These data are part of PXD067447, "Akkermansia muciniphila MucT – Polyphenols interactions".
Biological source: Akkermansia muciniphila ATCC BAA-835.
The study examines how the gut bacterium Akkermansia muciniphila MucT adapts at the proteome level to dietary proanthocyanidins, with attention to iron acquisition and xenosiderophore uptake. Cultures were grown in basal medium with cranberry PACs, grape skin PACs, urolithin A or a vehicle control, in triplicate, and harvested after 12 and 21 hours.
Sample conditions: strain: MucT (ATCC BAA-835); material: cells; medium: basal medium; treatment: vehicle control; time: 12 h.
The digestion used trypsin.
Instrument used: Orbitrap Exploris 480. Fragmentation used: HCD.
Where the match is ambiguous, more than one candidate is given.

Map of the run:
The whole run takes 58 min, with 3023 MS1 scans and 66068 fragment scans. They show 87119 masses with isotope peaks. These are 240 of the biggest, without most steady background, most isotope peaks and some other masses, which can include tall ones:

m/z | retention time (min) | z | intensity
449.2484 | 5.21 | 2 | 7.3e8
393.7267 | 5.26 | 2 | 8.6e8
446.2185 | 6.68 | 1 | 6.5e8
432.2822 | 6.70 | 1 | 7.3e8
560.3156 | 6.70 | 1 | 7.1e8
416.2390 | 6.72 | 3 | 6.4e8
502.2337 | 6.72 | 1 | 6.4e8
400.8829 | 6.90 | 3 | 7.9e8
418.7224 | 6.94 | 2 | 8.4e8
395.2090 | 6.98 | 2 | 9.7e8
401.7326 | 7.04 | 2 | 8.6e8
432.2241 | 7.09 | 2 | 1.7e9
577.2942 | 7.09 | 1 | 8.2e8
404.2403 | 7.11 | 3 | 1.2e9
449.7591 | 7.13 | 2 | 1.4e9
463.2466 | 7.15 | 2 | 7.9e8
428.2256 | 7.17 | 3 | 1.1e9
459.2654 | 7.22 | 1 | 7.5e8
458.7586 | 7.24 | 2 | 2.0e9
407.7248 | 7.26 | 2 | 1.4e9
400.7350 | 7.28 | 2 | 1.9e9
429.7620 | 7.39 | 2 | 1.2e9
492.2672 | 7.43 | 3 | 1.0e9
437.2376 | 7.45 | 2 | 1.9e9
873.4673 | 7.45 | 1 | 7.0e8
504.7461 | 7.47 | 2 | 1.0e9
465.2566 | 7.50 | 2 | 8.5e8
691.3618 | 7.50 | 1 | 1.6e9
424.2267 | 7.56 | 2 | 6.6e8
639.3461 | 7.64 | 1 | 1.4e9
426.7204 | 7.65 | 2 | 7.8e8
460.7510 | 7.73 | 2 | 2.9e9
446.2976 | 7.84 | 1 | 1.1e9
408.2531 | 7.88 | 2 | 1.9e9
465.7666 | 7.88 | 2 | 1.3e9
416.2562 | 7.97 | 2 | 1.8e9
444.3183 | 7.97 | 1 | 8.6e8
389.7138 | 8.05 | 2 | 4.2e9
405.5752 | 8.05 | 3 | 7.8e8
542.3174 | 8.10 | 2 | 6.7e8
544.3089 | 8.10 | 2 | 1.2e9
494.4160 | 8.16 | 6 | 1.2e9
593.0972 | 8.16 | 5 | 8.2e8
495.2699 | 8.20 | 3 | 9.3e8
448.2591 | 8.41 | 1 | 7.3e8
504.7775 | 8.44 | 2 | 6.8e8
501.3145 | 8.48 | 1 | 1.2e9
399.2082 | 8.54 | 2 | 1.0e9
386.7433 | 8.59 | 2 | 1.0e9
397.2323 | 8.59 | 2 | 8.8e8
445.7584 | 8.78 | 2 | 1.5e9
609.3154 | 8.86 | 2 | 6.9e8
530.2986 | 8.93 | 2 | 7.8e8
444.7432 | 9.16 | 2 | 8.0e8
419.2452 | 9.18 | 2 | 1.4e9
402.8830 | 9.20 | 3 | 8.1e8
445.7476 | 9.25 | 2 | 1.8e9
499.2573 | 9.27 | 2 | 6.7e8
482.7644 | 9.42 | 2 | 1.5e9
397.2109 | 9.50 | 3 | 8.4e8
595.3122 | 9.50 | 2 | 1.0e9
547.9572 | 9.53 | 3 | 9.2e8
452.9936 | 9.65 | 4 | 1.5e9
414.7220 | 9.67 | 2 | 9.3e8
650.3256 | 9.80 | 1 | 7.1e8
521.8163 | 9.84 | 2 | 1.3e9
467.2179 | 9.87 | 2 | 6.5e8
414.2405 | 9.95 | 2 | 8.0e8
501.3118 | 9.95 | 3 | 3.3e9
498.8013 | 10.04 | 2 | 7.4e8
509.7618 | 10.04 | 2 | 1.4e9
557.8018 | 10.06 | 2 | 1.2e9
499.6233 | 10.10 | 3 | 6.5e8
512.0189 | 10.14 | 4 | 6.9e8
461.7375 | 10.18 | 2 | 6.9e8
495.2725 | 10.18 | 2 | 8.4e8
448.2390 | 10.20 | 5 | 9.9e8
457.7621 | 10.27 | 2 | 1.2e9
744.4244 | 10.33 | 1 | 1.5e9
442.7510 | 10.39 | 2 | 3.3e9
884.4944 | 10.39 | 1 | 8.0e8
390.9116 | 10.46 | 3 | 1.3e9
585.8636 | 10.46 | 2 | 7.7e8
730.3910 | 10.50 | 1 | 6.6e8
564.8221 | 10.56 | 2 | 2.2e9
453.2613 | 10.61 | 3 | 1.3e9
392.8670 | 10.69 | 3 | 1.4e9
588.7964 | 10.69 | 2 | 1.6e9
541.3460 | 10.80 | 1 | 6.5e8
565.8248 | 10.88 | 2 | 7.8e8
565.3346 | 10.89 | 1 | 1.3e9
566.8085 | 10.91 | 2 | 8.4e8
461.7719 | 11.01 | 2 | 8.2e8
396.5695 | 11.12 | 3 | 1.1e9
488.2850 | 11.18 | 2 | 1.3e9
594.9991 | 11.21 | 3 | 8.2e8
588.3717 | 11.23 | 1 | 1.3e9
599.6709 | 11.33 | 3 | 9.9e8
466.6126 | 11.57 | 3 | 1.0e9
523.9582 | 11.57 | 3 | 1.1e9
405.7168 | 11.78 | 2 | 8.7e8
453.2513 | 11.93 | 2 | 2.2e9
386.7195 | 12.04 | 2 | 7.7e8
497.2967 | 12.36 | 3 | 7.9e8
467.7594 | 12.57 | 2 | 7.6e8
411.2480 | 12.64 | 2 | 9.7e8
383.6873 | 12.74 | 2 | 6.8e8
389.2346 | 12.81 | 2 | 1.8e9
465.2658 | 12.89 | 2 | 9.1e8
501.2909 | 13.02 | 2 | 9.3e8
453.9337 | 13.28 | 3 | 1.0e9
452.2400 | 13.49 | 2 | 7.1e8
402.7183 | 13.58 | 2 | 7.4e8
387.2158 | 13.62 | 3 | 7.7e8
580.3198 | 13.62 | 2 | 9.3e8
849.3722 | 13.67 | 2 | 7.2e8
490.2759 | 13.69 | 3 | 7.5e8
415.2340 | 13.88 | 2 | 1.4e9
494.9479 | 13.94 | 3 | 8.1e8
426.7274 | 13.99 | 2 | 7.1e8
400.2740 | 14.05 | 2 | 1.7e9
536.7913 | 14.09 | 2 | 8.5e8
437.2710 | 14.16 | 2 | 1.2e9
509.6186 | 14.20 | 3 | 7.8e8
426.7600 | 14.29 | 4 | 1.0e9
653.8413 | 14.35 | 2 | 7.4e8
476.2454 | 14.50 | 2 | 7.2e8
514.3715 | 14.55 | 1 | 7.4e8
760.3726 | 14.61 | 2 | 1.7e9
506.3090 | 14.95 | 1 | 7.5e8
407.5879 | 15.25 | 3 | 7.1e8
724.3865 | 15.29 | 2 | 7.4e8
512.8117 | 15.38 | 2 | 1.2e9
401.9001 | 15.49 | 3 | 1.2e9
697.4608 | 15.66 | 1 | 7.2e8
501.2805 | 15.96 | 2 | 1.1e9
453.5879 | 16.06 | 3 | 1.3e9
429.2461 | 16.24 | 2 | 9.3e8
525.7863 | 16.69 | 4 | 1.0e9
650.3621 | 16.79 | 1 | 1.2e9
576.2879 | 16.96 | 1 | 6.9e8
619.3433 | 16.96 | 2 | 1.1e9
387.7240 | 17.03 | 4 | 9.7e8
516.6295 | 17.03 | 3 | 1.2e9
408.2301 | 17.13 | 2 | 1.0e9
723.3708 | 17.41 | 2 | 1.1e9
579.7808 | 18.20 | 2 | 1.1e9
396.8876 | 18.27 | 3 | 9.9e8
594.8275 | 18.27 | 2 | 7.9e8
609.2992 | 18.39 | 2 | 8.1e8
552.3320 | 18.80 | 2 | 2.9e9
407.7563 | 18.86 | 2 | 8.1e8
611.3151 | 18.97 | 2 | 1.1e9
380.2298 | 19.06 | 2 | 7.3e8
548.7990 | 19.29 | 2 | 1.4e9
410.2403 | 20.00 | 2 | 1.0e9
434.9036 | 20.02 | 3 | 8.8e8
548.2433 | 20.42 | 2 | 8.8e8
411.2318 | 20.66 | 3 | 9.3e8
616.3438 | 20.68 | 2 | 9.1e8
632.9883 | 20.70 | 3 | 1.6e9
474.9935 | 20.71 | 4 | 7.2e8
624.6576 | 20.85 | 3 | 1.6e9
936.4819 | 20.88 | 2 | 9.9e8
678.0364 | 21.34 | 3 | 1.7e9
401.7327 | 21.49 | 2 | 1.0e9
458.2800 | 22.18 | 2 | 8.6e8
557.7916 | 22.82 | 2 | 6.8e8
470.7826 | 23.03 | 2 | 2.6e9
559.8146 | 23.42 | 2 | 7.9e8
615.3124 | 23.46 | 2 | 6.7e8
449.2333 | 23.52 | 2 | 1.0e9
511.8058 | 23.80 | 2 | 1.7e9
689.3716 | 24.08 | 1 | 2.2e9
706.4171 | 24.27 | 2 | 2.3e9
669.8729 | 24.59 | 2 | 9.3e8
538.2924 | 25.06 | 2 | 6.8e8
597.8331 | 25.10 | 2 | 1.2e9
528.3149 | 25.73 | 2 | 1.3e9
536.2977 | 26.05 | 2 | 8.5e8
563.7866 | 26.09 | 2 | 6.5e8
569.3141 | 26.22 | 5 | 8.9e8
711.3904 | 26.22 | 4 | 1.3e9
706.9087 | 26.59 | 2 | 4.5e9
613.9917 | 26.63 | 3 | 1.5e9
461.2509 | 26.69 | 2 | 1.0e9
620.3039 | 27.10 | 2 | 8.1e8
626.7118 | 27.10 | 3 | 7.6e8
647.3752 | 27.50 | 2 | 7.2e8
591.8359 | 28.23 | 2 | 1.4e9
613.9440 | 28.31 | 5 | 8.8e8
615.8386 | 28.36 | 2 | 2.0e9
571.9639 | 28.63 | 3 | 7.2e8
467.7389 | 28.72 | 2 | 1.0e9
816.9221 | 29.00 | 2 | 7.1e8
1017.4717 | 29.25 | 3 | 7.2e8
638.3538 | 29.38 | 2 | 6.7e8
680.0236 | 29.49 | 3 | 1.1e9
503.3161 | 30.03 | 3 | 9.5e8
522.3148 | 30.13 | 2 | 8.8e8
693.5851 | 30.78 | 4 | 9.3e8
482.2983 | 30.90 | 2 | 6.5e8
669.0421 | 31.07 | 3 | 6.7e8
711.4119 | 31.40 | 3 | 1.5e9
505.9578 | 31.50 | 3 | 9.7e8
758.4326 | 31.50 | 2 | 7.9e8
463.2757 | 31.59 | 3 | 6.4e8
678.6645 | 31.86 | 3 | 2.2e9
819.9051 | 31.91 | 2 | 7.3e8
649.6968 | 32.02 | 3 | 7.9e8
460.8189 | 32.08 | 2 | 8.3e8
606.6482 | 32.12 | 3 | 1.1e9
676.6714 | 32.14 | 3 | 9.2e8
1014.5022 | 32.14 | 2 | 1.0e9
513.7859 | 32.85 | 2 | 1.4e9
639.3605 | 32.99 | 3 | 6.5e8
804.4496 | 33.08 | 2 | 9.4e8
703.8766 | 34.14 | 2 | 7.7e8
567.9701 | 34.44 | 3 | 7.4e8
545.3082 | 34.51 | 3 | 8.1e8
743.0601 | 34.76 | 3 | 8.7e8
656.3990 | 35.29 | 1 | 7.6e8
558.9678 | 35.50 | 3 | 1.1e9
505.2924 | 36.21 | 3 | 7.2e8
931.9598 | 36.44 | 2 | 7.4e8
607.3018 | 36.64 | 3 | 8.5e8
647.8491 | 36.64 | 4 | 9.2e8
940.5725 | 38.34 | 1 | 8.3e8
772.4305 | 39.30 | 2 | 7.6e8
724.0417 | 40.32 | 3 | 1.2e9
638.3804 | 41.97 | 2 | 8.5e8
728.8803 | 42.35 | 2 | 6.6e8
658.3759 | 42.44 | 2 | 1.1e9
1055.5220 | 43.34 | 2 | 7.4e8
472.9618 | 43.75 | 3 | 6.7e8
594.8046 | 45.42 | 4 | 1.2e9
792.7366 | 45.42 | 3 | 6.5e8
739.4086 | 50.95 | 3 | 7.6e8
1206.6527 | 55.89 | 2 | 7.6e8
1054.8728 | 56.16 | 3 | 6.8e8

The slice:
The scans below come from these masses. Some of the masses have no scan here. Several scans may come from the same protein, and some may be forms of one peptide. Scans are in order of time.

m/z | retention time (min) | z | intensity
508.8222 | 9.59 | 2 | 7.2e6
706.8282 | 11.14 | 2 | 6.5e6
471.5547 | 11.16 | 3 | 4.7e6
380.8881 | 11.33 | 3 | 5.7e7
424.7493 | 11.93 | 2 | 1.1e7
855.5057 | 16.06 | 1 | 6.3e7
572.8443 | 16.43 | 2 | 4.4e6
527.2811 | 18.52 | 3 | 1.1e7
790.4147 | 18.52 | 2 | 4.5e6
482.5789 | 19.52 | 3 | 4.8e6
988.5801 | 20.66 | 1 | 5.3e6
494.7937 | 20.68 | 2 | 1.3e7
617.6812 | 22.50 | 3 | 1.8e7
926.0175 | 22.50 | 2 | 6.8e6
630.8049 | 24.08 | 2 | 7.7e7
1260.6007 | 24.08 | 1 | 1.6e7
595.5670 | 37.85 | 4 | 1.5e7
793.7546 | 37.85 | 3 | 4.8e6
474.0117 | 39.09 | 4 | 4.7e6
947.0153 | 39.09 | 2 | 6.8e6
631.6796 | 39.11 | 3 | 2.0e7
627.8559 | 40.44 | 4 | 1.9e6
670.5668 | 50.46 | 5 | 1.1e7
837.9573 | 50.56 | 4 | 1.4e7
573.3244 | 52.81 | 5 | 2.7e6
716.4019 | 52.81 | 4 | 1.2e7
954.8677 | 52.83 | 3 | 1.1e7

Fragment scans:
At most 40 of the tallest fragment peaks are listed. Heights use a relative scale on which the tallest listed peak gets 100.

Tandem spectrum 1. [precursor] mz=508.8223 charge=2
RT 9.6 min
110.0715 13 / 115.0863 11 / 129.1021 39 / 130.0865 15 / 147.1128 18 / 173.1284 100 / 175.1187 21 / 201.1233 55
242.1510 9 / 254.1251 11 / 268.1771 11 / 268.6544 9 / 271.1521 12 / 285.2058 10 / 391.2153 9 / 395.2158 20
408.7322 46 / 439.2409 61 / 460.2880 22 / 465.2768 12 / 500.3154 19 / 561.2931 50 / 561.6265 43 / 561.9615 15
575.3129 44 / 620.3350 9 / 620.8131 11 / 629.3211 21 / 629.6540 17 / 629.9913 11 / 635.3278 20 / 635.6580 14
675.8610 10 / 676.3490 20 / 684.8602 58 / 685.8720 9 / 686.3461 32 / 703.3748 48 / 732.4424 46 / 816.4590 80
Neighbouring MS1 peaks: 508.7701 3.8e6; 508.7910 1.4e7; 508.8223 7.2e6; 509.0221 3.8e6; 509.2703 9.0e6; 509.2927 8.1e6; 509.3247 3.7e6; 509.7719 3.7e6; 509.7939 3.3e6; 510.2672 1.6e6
Potential peptides:
  KRPIYIAR - 0.90
Assigned peaks: 175.1187 -> y1, 268.1771 -> b2-NH3, 285.2058 -> b2, 500.3154 -> parent-NH3^2+, 732.4424 -> y6
Another precursor seems to contribute: SLLQDGKQK, 2+, precursor 508.79. Ions: 147.1128 -> y1, 201.1233 -> b2, 460.2880 -> y4, 575.3129 -> y5, 703.3748 -> y6, 816.4590 -> y7

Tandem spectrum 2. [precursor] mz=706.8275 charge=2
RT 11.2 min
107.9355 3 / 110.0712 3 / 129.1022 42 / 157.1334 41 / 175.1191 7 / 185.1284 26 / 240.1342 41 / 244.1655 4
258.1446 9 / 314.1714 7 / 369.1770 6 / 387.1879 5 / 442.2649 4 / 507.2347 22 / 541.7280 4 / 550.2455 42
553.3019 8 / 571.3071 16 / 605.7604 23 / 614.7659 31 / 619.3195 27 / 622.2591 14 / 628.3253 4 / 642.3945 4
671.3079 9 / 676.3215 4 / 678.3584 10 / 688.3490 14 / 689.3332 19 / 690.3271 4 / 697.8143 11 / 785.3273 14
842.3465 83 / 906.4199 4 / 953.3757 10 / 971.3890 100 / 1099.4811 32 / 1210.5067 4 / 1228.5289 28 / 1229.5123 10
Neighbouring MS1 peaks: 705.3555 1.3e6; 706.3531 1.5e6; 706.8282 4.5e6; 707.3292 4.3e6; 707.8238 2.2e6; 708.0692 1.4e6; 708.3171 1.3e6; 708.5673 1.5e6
Potential peptides:
  AIEKEGYDCAGTR - 0.99
Assigned peaks: 157.1334 -> a2, 175.1191 -> y1, 185.1284 -> b2, 240.1342 -> internal-EK-H2O, 258.1446 -> internal-EK, 314.1714 -> b3, 369.1770 -> internal-EKE-H2O, 387.1879 -> internal-EKE, 442.2649 -> b4, 507.2347 -> y5, 541.7280 -> y10-NH3^2+, 550.2455 -> y10^2+, 553.3019 -> b5-H2O, 571.3071 -> b5, 605.7604 -> y11-H2O^2+, 614.7659 -> y11^2+, 622.2591 -> y6, 628.3253 -> b6, 671.3079 -> y12^2+, 785.3273 -> y7, 842.3465 -> y8, 906.4199 -> b8, 953.3757 -> y9-H2O, 971.3890 -> y9, 1099.4811 -> y10, 1210.5067 -> y11-H2O, 1228.5289 -> y11

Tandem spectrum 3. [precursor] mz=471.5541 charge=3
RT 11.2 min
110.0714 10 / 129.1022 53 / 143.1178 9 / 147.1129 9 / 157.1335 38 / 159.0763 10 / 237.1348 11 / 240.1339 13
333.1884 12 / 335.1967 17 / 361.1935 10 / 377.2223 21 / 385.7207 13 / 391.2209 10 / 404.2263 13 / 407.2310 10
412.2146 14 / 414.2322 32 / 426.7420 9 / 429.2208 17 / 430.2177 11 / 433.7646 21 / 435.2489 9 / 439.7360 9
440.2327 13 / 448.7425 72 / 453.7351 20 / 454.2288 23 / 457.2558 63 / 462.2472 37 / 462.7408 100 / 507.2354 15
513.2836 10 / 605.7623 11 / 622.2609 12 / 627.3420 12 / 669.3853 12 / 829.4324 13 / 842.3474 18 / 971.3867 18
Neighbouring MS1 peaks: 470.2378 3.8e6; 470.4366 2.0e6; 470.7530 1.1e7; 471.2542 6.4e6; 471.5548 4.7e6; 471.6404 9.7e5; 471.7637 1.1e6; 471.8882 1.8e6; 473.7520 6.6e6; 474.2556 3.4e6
Same neutral mass as scan 2, in a different charge state and at about the same time. Shared peaks include that scan's y5, y6, y8 and y9.
Potential peptides:
  AIEKEGYDCAGTR - 0.99
Assigned peaks: 157.1335 -> a2, 333.1884 -> y3, 404.2263 -> y4, 507.2354 -> y5, 605.7623 -> y11-H2O^2+, 622.2609 -> y6, 842.3474 -> y8, 971.3867 -> y9

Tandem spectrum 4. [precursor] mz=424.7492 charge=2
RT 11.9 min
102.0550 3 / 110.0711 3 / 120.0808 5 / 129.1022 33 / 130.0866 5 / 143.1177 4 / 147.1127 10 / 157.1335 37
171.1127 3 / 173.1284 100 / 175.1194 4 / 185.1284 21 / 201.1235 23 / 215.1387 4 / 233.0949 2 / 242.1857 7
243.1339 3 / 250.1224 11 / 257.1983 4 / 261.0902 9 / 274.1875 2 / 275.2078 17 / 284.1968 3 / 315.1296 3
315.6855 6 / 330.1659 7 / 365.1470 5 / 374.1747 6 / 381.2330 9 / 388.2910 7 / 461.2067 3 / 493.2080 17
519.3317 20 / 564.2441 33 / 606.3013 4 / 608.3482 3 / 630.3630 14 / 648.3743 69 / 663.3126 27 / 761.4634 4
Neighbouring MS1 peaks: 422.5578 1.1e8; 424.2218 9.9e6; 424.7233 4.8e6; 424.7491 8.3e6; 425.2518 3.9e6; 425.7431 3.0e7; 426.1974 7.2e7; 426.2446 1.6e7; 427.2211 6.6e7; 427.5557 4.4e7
Potential peptides:
  SLEMIKK - 0.99
Assigned peaks: 102.0550 -> immonium E, 129.1022 -> y1-H2O, 130.0866 -> y1-NH3, 147.1127 -> y1, 173.1284 -> a2, 201.1235 -> b2, 215.1387 -> internal-LE-CO, 233.0949 -> internal-EM-CO, 242.1857 -> internal-IK, 243.1339 -> internal-LE, 257.1983 -> y2-H2O, 261.0902 -> internal-EM, 275.2078 -> y2, 315.6855 -> y5-H2O^2+, 330.1659 -> b3, 374.1747 -> internal-LEM, 381.2330 -> y6^2+, 388.2910 -> y3, 461.2067 -> b4, 519.3317 -> y4, 630.3630 -> y5-H2O, 648.3743 -> y5, 761.4634 -> y6

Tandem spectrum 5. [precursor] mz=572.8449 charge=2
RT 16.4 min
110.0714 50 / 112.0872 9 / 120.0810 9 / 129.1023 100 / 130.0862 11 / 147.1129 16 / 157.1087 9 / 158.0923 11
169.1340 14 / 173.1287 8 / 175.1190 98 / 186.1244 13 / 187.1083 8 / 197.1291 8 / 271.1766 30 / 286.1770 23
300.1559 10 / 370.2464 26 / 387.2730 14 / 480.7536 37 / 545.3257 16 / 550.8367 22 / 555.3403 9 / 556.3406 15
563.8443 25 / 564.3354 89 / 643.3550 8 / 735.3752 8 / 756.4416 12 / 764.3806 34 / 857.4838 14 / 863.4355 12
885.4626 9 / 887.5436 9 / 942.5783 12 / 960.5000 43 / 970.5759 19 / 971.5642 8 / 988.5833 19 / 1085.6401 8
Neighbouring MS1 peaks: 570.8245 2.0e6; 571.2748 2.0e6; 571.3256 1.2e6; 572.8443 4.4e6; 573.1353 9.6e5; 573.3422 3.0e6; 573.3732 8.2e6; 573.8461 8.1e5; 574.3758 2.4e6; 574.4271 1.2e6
Potential peptides:
  RTVQSALTIR - 0.99
Assigned peaks: 112.0872 -> immonium R-NH3, 157.1087 -> y1-H2O, 158.0923 -> y1-NH3, 175.1190 -> y1, 271.1766 -> y2-NH3, 286.1770 -> internal-ALT, 556.3406 -> y5-NH3, 563.8443 -> parent-H2O^2+, 564.3354 -> parent-NH3^2+, 643.3550 -> b6, 756.4416 -> b7, 857.4838 -> b8, 887.5436 -> y8, 942.5783 -> a9, 970.5759 -> b9, 971.5642 -> y9-NH3, 988.5833 -> y9

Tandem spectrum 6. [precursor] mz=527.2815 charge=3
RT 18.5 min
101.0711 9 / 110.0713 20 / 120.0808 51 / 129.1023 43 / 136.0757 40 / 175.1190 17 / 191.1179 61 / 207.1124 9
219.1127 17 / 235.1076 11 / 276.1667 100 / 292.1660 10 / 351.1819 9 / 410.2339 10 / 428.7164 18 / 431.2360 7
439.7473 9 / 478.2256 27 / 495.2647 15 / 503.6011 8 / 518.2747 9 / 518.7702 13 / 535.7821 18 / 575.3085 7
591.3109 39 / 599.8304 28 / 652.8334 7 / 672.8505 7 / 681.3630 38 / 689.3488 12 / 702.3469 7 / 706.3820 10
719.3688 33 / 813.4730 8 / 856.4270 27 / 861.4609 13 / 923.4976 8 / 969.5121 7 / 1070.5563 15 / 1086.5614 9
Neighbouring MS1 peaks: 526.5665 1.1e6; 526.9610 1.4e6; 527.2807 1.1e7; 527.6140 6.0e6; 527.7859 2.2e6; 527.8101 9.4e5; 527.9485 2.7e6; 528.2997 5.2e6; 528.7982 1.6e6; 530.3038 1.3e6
Potential peptides:
  AFYKTIHQISDTR - 0.99
Assigned peaks: 101.0711 -> immonium Q, 110.0713 -> immonium H, 120.0808 -> immonium F, 136.0757 -> immonium Y, 175.1190 -> y1, 191.1179 -> a2, 219.1127 -> b2, 276.1667 -> y2, 292.1660 -> internal-YK, 351.1819 -> y6-H2O^2+, 428.7164 -> y7^2+, 431.2360 -> b7^2+, 478.2256 -> y4, 495.2647 -> b8^2+, 503.6011 -> y12^3+, 535.7821 -> y9^2+, 591.3109 -> y5, 599.8304 -> y10^2+, 652.8334 -> b11^2+, 672.8505 -> y11-NH3^2+, 681.3630 -> y11^2+, 702.3469 -> y6-NH3, 719.3688 -> y6, 856.4270 -> y7, 861.4609 -> b7, 969.5121 -> y8, 1070.5563 -> y9

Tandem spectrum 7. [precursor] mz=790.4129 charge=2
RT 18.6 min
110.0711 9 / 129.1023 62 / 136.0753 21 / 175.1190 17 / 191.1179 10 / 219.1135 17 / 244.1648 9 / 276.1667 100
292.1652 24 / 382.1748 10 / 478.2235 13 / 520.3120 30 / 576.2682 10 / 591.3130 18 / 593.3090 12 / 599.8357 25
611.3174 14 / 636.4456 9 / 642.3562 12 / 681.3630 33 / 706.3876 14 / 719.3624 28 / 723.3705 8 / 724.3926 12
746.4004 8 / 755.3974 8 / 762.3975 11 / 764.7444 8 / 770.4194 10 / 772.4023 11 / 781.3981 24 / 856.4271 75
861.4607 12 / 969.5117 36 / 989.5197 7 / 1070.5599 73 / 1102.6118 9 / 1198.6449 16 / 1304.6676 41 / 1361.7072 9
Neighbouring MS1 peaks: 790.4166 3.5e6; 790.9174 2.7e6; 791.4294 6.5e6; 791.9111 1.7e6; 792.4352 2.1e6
Same neutral mass as scan 6, in a different charge state and at about the same time. Recurring here: scan 6's y4, y5, y6, y7, y8, y9, y10^2+ and y11^2+.
Potential peptides:
  AFYKTIHQISDTR - 0.99
Assigned peaks: 110.0711 -> immonium H, 136.0753 -> immonium Y, 175.1190 -> y1, 191.1179 -> a2, 219.1135 -> b2, 276.1667 -> y2, 292.1652 -> internal-YK, 382.1748 -> b3, 478.2235 -> y4, 591.3130 -> y5, 593.3090 -> b5-H2O, 599.8357 -> y10^2+, 611.3174 -> b5, 681.3630 -> y11^2+, 706.3876 -> b6-H2O, 719.3624 -> y6, 724.3926 -> b6, 781.3981 -> parent-H2O^2+, 856.4271 -> y7, 861.4607 -> b7, 969.5117 -> y8, 989.5197 -> b8, 1070.5599 -> y9, 1102.6118 -> b9, 1198.6449 -> y10, 1304.6676 -> b11, 1361.7072 -> y11

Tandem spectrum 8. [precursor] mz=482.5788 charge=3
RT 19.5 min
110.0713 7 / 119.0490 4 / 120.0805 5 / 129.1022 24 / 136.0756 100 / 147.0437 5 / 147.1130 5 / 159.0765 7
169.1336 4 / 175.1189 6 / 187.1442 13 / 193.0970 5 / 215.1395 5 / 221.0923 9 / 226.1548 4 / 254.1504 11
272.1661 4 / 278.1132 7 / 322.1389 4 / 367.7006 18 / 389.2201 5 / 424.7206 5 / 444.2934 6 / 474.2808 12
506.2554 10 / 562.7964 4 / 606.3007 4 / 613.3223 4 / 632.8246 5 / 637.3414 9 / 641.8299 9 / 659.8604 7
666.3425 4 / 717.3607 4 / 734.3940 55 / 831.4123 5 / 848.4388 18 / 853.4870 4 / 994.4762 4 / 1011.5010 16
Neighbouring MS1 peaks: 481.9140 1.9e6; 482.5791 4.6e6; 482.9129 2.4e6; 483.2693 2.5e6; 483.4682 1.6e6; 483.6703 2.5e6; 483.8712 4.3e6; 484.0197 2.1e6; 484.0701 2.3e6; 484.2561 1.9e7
Potential peptides:
  YGTIYNPYNRGK - 0.99
Assigned peaks: 129.1022 -> y1-H2O, 136.0756 -> immonium Y, 147.1130 -> y1, 159.0765 -> internal-GT, 187.1442 -> internal-TI-CO, 193.0970 -> a2, 215.1395 -> internal-TI, 221.0923 -> b2, 278.1132 -> internal-YN, 322.1389 -> b3, 367.7006 -> y6^2+, 424.7206 -> y7^2+, 474.2808 -> y4, 506.2554 -> y8^2+, 562.7964 -> y9^2+, 613.3223 -> y10^2+, 632.8246 -> y11-H2O^2+, 637.3414 -> y5, 641.8299 -> y11^2+, 734.3940 -> y6, 831.4123 -> y7-NH3, 848.4388 -> y7, 994.4762 -> y8-NH3, 1011.5010 -> y8

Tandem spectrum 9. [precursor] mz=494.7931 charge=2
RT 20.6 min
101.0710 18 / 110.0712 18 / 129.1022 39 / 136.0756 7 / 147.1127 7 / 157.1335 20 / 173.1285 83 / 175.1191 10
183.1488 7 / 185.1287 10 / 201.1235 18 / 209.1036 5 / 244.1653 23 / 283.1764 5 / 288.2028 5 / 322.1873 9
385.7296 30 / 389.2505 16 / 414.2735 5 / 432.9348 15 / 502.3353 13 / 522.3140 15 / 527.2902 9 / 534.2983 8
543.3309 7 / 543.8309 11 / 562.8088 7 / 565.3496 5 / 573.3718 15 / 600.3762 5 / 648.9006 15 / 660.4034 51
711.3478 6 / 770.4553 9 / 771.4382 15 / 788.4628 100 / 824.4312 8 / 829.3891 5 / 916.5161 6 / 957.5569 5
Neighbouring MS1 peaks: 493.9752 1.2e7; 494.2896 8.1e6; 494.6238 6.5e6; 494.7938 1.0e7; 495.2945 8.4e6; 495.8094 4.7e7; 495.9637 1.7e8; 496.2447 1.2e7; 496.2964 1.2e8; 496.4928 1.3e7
Potential peptides:
  TVQSALTIR - 0.99
Assigned peaks: 101.0710 -> immonium Q, 157.1335 -> internal-AL-CO, 173.1285 -> a2, 175.1191 -> y1, 185.1287 -> internal-AL, 201.1235 -> b2, 288.2028 -> y2, 385.7296 -> y7-H2O^2+, 389.2505 -> y3, 502.3353 -> y4, 573.3718 -> y5, 660.4034 -> y6, 770.4553 -> y7-H2O, 771.4382 -> y7-NH3, 788.4628 -> y7

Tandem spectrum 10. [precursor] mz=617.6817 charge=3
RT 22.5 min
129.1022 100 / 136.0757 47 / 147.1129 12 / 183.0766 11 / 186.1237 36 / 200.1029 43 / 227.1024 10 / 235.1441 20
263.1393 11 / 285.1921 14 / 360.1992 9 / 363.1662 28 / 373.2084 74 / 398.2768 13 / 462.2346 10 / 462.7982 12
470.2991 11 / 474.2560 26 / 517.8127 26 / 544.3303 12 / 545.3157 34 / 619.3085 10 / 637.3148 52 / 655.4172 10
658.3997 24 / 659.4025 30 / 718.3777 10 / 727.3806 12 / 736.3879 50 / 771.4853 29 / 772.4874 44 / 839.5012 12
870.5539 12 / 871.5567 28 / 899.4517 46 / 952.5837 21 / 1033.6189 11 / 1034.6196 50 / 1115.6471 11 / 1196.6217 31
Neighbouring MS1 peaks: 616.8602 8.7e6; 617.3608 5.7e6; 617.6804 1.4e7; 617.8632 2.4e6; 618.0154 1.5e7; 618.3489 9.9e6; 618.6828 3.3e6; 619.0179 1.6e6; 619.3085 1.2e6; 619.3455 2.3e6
Potential peptides:
  GKVIKEPSLYVYTPEK - 0.99
Assigned peaks: 129.1022 -> y1-H2O, 136.0757 -> immonium Y, 147.1129 -> y1, 186.1237 -> b2, 227.1024 -> internal-EP, 235.1441 -> internal-YV-CO, 263.1393 -> internal-YV, 285.1921 -> b3, 373.2084 -> y3, 398.2768 -> b4, 470.2991 -> internal-VIKE, 474.2560 -> y4, 619.3085 -> y5-H2O, 637.3148 -> y5, 655.4172 -> b6, 718.3777 -> y6-H2O, 727.3806 -> y12^2+, 736.3879 -> y6, 839.5012 -> b8, 899.4517 -> y7, 952.5837 -> b9, 1115.6471 -> b10, 1196.6217 -> y10

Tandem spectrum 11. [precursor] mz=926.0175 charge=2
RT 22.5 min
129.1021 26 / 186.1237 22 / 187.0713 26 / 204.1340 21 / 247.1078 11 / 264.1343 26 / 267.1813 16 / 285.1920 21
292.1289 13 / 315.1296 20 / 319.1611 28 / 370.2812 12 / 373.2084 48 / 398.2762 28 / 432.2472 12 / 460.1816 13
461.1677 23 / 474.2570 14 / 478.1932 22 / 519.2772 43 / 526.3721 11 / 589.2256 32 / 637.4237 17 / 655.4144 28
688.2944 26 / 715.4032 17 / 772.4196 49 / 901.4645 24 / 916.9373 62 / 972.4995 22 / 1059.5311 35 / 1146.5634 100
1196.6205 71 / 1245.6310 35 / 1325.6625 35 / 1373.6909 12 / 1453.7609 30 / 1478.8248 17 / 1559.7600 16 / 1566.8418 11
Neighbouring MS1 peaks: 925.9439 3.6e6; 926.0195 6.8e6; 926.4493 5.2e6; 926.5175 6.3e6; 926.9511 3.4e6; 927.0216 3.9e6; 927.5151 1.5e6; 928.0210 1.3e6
Same neutral mass as scan 10, in a different charge state and at about the same time. The peaks in common include scan 10's b2, b3, b4, b6, y3, y4 and y10.
Potential peptides:
  GKVIKEPSLYVYTPEK - 0.90
Assigned peaks: 129.1021 -> y1-H2O, 186.1237 -> b2, 267.1813 -> b3-H2O, 285.1920 -> b3, 370.2812 -> a4, 373.2084 -> y3, 398.2762 -> b4, 474.2570 -> y4, 526.3721 -> b5, 655.4144 -> b6, 1196.6205 -> y10, 1325.6625 -> y11, 1453.7609 -> y12, 1478.8248 -> b13, 1566.8418 -> y13
Another precursor seems to contribute: QYGEQVSSAEGPVSIDGK, 2+, precursor 925.95. Ions: 204.1340 -> y2, 292.1289 -> b2, 319.1611 -> y3, 432.2472 -> y4, 478.1932 -> b4, 519.2772 -> y5, 715.4032 -> y7, 772.4196 -> y8, 901.4645 -> y9, 972.4995 -> y10, 1059.5311 -> y11, 1146.5634 -> y12, 1245.6310 -> y13, 1373.6909 -> y14, 1559.7600 -> y16

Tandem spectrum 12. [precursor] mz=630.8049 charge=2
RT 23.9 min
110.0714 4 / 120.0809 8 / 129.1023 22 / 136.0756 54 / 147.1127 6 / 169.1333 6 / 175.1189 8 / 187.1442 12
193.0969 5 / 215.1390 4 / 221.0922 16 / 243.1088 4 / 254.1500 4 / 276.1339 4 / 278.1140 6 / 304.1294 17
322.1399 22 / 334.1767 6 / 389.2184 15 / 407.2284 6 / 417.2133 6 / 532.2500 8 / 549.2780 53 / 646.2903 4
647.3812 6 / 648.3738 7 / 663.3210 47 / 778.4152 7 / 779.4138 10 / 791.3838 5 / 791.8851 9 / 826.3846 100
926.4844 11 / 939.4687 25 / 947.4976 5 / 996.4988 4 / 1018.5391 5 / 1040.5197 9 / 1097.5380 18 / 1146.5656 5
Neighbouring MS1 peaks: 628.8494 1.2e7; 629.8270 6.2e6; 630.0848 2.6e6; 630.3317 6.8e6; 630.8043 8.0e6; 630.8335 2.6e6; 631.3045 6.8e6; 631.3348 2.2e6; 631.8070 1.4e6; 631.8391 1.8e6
Relative to scan 8, this peptide measures about 185.12 Da lighter. Recurring here: that scan's b2 and b3. Shifted by that mass: scan 8's y6 to 549.2780 (y4 here), y7 to 663.3210 (y5 here), y8 to 826.3846 (y6 here).
Potential peptides:
  YGTIYNPYNR - 0.99
Assigned peaks: 136.0756 -> immonium Y, 175.1189 -> y1, 187.1442 -> internal-TI-CO, 193.0969 -> a2, 215.1390 -> internal-TI, 221.0922 -> b2, 278.1140 -> internal-YN, 304.1294 -> b3-H2O, 322.1399 -> b3, 417.2133 -> b4-H2O, 532.2500 -> y4-NH3, 549.2780 -> y4, 646.2903 -> y5-NH3, 663.3210 -> y5, 826.3846 -> y6, 939.4687 -> y7, 1040.5197 -> y8, 1097.5380 -> y9

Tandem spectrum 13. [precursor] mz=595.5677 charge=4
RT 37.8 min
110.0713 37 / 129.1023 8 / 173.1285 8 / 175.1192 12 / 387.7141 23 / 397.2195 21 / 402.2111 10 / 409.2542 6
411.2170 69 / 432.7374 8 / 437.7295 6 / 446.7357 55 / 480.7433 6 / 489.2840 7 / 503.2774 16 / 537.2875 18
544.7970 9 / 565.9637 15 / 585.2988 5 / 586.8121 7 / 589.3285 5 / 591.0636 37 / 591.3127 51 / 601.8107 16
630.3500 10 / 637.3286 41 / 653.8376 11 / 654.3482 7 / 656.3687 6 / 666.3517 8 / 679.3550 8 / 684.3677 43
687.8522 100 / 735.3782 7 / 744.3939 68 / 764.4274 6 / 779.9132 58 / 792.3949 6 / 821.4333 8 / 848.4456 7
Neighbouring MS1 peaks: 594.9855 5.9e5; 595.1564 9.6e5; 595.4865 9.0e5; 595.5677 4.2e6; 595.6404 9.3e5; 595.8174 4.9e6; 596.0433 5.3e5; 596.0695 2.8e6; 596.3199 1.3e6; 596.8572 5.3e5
Potential peptides:
  EADRIVHALTAELGELRNSER - 0.99
Assigned peaks: 110.0713 -> immonium H, 175.1192 -> y1, 387.7141 -> y6^2+, 402.2111 -> b7-H2O^2+, 411.2170 -> b7^2+, 437.7295 -> b8-H2O^2+, 446.7357 -> b8^2+, 480.7433 -> y8^2+, 503.2774 -> b9^2+, 537.2875 -> y9^2+, 544.7970 -> b10-H2O^2+, 565.9637 -> y15^3+, 585.2988 -> b5, 591.0636 -> parent-H2O^4+, 591.3127 -> parent-NH3^4+, 601.8107 -> y10^2+, 637.3286 -> y11^2+, 653.8376 -> b12^2+, 656.3687 -> a6, 666.3517 -> b6-H2O, 684.3677 -> b6, 687.8522 -> y12^2+, 744.3939 -> y13^2+, 779.9132 -> y14^2+, 821.4333 -> b7, 848.4456 -> y15^2+

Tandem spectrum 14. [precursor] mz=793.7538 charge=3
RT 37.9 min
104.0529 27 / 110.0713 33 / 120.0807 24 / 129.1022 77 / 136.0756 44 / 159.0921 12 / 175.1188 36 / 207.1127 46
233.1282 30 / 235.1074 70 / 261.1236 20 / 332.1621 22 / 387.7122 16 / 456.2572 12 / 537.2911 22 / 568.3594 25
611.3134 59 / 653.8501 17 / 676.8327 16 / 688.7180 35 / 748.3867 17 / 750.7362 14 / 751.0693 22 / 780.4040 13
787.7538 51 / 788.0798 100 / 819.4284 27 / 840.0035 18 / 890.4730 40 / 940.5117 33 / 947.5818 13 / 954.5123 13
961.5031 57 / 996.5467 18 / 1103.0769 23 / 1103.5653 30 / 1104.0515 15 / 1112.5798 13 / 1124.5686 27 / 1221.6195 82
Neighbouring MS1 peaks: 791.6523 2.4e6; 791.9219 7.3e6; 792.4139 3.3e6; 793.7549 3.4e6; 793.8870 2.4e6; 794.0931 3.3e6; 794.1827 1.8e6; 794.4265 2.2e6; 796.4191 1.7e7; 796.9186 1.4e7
Same neutral mass as scan 13, in a different charge state and at about the same time. Recurring here: that scan's b12^2+, y1, y6^2+ and y9^2+.
Potential peptides:
  EADRIVHALTAELGELRNSER - 0.60
Assigned peaks: 110.0713 -> immonium H, 175.1188 -> y1, 387.7122 -> y6^2+, 456.2572 -> internal-ADRI, 537.2911 -> y9^2+, 653.8501 -> b12^2+, 688.7180 -> y18^3+, 750.7362 -> y20^3+, 751.0693 -> y20^3+ 13C, 787.7538 -> parent-H2O^3+, 788.0798 -> parent-NH3^3+, 954.5123 -> y17^2+, 1103.0769 -> b20^2+

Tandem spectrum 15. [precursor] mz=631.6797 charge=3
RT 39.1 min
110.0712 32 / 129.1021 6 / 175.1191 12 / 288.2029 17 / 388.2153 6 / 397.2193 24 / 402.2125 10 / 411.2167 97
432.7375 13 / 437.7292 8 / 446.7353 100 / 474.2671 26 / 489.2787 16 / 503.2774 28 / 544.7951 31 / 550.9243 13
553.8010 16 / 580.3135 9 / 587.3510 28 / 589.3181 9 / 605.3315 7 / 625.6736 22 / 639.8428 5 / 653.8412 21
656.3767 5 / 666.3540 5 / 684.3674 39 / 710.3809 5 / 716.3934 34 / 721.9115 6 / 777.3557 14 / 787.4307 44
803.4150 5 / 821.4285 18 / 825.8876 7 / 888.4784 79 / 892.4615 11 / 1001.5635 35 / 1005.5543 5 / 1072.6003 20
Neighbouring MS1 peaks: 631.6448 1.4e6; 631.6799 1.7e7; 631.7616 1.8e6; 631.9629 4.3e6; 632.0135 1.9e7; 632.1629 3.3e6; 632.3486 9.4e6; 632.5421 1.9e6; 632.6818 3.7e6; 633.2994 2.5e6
Against scan 13, the neutral mass is about 486.22 Da lighter. Shared peaks include scan 13's b6, b7, b7^2+, b8^2+, b9^2+, b12^2+ and y1. Moved by the same mass, divided by the ion's charge: scan 13's y15^2+ to 605.3315 (y11^2+ here).
Potential peptides:
  EADRIVHALTAELGELR - 0.99
Assigned peaks: 110.0712 -> immonium H, 175.1191 -> y1, 288.2029 -> y2, 402.2125 -> b7-H2O^2+, 411.2167 -> b7^2+, 437.7292 -> b8-H2O^2+, 446.7353 -> b8^2+, 474.2671 -> y4, 503.2774 -> b9^2+, 544.7951 -> b10-H2O^2+, 553.8010 -> b10^2+, 580.3135 -> b11-H2O^2+, 587.3510 -> y5, 589.3181 -> b11^2+, 605.3315 -> y11^2+, 625.6736 -> parent-H2O^3+, 653.8412 -> b12^2+, 656.3767 -> a6, 666.3540 -> b6-H2O, 684.3674 -> b6, 710.3809 -> b13^2+, 716.3934 -> y6, 787.4307 -> y7, 803.4150 -> b15^2+, 821.4285 -> b7, 888.4784 -> y8, 892.4615 -> b8, 1001.5635 -> y9, 1005.5543 -> b9, 1072.6003 -> y10

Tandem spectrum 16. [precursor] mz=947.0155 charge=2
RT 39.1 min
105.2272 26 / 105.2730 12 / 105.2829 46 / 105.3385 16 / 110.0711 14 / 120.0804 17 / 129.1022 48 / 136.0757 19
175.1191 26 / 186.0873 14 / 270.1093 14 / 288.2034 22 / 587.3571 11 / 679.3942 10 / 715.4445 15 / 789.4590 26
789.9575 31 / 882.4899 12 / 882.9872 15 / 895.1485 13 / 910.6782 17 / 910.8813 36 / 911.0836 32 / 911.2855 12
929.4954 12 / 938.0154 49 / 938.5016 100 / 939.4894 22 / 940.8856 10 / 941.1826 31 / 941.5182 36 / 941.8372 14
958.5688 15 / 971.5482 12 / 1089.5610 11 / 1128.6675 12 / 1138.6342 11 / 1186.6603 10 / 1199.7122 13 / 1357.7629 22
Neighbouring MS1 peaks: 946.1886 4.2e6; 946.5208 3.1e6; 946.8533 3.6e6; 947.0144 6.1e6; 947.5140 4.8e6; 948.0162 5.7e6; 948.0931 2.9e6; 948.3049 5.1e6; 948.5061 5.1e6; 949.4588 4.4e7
Same neutral mass as scan 15, in a different charge state and at about the same time. Recurring here: scan 15's y1, y2 and y5.
Potential peptides:
  EADRIVHALTAELGELR - 0.90
Assigned peaks: 110.0711 -> immonium H, 175.1191 -> y1, 288.2034 -> y2, 587.3571 -> y5, 789.4590 -> y14^2+, 789.9575 -> y14^2+ 13C, 882.4899 -> y16^2+, 882.9872 -> y16^2+ 13C, 938.0154 -> parent-H2O^2+, 938.5016 -> parent-NH3^2+, 1089.5610 -> b10-NH3

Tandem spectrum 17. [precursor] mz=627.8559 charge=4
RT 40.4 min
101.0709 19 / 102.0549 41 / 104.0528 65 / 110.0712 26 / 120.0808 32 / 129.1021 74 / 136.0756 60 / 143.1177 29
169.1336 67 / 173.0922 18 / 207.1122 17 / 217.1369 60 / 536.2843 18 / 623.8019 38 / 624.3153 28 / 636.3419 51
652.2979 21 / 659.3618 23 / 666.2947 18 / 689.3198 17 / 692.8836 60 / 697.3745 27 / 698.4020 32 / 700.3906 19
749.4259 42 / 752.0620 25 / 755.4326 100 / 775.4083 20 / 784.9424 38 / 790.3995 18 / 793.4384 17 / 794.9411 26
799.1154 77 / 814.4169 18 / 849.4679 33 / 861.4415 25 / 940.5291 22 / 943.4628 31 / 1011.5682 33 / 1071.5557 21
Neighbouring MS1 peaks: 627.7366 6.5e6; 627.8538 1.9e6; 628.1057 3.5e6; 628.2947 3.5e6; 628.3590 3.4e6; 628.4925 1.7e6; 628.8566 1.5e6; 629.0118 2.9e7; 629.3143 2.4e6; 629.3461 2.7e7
Potential peptides:
  LMTRPVLEALLSLKEYNRFSK - 0.99
Assigned peaks: 102.0549 -> immonium E, 104.0528 -> immonium M, 120.0808 -> immonium F, 129.1021 -> y1-H2O, 136.0756 -> immonium Y, 217.1369 -> a2, 536.2843 -> y8^2+, 636.3419 -> y10^2+, 692.8836 -> y11^2+, 698.4020 -> b6, 749.4259 -> y12^2+, 755.4326 -> y19^3+, 784.9424 -> y13^2+, 799.1154 -> y20^3+, 814.4169 -> y6, 849.4679 -> y14^2+, 940.5291 -> b8, 943.4628 -> y7, 1011.5682 -> b9, 1071.5557 -> y8

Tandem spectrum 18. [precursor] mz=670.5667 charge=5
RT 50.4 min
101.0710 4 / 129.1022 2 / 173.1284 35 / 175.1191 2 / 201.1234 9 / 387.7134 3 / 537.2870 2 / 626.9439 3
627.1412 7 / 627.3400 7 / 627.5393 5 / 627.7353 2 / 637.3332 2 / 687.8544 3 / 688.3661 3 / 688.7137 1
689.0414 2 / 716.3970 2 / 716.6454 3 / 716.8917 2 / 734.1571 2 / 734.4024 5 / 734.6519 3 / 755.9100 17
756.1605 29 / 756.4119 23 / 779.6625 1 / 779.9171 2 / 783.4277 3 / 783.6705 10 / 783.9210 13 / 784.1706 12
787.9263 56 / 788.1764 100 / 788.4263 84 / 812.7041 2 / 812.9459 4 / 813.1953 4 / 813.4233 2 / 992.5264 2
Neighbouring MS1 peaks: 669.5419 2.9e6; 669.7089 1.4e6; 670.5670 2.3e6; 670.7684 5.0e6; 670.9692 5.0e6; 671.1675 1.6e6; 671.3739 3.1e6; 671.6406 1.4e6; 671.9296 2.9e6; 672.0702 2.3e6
Relative to scan 13, this peptide measures about 969.56 Da heavier. Shared peaks include that scan's y1, y6^2+, y9^2+, y11^2+, y12^2+ and y14^2+.
Potential peptides:
  TVQSALTIREADRIVHALTAELGELRNSER - 0.90
Assigned peaks: 101.0710 -> immonium Q, 173.1284 -> a2, 175.1191 -> y1, 201.1234 -> b2, 387.7134 -> y6^2+, 537.2870 -> y9^2+, 637.3332 -> y11^2+, 687.8544 -> y12^2+, 688.7137 -> y18^3+, 716.3970 -> b20^3+, 756.4119 -> y6-H2O, 779.9171 -> y14^2+

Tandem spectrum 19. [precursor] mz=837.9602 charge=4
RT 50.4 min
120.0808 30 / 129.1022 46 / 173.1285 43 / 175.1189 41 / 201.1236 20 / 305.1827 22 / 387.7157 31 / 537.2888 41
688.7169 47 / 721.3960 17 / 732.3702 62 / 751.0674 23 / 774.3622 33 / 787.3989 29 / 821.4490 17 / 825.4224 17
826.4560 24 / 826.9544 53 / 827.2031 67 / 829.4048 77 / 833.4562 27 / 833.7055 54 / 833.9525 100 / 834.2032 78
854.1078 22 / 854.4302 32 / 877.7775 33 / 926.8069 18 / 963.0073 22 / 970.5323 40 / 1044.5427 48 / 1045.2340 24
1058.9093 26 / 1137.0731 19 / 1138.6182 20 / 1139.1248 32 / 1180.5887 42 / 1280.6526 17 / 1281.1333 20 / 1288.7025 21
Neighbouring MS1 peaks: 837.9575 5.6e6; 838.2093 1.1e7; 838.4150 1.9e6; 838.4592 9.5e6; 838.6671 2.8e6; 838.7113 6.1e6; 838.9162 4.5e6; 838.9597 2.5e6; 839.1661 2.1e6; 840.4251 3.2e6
The same neutral mass as scan 18, at another charge and at about the same time. The peaks in common include scan 18's b2, y1, y6^2+, y9^2+ and y18^3+.
Potential peptides:
  TVQSALTIREADRIVHALTAELGELRNSER - 0.60
Assigned peaks: 173.1285 -> a2, 175.1189 -> y1, 201.1236 -> b2, 387.7157 -> y6^2+, 537.2888 -> y9^2+, 688.7169 -> y18^3+, 721.3960 -> b13^2+, 833.4562 -> parent-H2O^4+, 833.7055 -> parent-NH3^4+, 833.9525 -> parent-NH3^4+ 13C, 834.2032 -> parent-NH3^4+ 13C2, 1058.9093 -> b29^3+, 1138.6182 -> b21^2+, 1139.1248 -> b21^2+ 13C

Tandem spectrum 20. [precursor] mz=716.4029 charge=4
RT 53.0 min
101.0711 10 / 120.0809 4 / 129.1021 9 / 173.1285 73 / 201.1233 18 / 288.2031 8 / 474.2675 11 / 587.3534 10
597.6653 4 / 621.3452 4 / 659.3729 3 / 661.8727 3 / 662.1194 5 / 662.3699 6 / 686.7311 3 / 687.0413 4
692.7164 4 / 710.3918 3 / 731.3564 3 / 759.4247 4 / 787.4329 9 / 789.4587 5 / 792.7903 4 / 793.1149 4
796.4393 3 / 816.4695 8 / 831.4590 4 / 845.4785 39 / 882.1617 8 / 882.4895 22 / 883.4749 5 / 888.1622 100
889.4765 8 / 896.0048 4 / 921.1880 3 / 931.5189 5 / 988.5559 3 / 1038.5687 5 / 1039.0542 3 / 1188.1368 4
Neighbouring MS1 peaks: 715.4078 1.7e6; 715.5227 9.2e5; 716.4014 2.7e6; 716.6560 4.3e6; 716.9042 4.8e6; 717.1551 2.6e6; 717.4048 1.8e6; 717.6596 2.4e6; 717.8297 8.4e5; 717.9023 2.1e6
Compared with scan 15, the neutral mass is about 969.57 Da heavier. Shared peaks include scan 15's y2, y4, y5 and y7. Shifted by that mass, divided by the ion's charge: that scan's b7^2+ to 896.0048 (b16^2+ here), b8^2+ to 931.5189 (b17^2+ here), b10^2+ to 1038.5687 (b19^2+ here).
Potential peptides:
  TVQSALTIREADRIVHALTAELGELR - 0.99
Assigned peaks: 101.0711 -> immonium Q, 173.1285 -> a2, 201.1233 -> b2, 288.2031 -> y2, 474.2675 -> y4, 587.3534 -> y5, 597.6653 -> b16^3+, 621.3452 -> b17^3+, 692.7164 -> b19^3+, 759.4247 -> b21^3+, 787.4329 -> y7, 789.4587 -> y14^2+, 792.7903 -> y21^3+, 816.4695 -> y22^3+, 845.4785 -> y23^3+, 882.4895 -> y16^2+, 888.1622 -> y24^3+, 896.0048 -> b16^2+, 921.1880 -> y25^3+, 931.5189 -> b17^2+, 1038.5687 -> b19^2+

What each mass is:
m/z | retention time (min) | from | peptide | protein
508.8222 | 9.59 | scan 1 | KRPIYIAR | Glycosyl transferase family 2 (B2ULL5)
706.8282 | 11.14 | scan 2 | AIEKEGYDCAGTR | Glycosyl transferase family 2 (B2ULL5)
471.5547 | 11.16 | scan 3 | AIEKEGYDCAGTR | Glycosyl transferase family 2 (B2ULL5)
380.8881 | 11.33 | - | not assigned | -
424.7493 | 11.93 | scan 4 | SLEMIKK | Glycosyl transferase family 2 (B2ULL5)
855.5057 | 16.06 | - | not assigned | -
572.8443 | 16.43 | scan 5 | RTVQSALTIR | Prepilin-type N-terminal cleavage/methylation domain-containing protein (B2ULF8)
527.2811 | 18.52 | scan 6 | AFYKTIHQISDTR | Glycosyl transferase family 2 (B2ULL5)
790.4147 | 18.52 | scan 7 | AFYKTIHQISDTR | Glycosyl transferase family 2 (B2ULL5)
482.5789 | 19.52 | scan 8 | YGTIYNPYNRGK | Prepilin-type N-terminal cleavage/methylation domain-containing protein (B2ULF8)
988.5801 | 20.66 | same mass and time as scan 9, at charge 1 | TVQSALTIR | Prepilin-type N-terminal cleavage/methylation domain-containing protein (B2ULF8)
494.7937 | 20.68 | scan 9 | TVQSALTIR | Prepilin-type N-terminal cleavage/methylation domain-containing protein (B2ULF8)
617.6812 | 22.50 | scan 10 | GKVIKEPSLYVYTPEK | Prepilin-type N-terminal cleavage/methylation domain-containing protein (B2ULF8)
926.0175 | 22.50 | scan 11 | GKVIKEPSLYVYTPEK | Prepilin-type N-terminal cleavage/methylation domain-containing protein (B2ULF8)
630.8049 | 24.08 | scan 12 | YGTIYNPYNR | Prepilin-type N-terminal cleavage/methylation domain-containing protein (B2ULF8)
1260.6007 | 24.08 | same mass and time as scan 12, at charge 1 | YGTIYNPYNR | Prepilin-type N-terminal cleavage/methylation domain-containing protein (B2ULF8)
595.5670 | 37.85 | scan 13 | EADRIVHALTAELGELRNSER | Prepilin-type N-terminal cleavage/methylation domain-containing protein (B2ULF8)
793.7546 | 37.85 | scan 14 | EADRIVHALTAELGELRNSER (uncertain) | Prepilin-type N-terminal cleavage/methylation domain-containing protein (B2ULF8), if the peptide is right
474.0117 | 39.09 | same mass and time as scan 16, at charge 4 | EADRIVHALTAELGELR | Prepilin-type N-terminal cleavage/methylation domain-containing protein (B2ULF8)
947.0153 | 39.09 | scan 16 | EADRIVHALTAELGELR | Prepilin-type N-terminal cleavage/methylation domain-containing protein (B2ULF8)
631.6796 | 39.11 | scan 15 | EADRIVHALTAELGELR | Prepilin-type N-terminal cleavage/methylation domain-containing protein (B2ULF8)
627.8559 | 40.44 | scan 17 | LMTRPVLEALLSLKEYNRFSK | Glycosyl transferase family 2 (B2ULL5)
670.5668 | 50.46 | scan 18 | TVQSALTIREADRIVHALTAELGELRNSER | Prepilin-type N-terminal cleavage/methylation domain-containing protein (B2ULF8)
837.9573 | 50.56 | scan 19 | TVQSALTIREADRIVHALTAELGELRNSER (uncertain) | Prepilin-type N-terminal cleavage/methylation domain-containing protein (B2ULF8), if the peptide is right
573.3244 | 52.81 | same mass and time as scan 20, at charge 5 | TVQSALTIREADRIVHALTAELGELR | Prepilin-type N-terminal cleavage/methylation domain-containing protein (B2ULF8)
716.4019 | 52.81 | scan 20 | TVQSALTIREADRIVHALTAELGELR | Prepilin-type N-terminal cleavage/methylation domain-containing protein (B2ULF8)
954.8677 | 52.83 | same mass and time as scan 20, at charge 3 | TVQSALTIREADRIVHALTAELGELR | Prepilin-type N-terminal cleavage/methylation domain-containing protein (B2ULF8)

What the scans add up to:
- Scans 1, 2, 3, 4, 6, 7 and 17: 5 peptides of Glycosyl transferase family 2 (Amuc_1582, B2ULL5). These scans cover residues 50-56, 111-123, 140-152, 162-182 and 299-306 of its 314 residues.
- Scans 5, 8, 9, 10, 11, 12, 13, 15, 16, 18 and 20: 9 peptides of Prepilin-type N-terminal cleavage/methylation domain-containing protein (Amuc_1524, B2ULF8). These scans cover residues 42-72 and 191-216 of its 266 residues. Scans 14 and 19 may belong here too.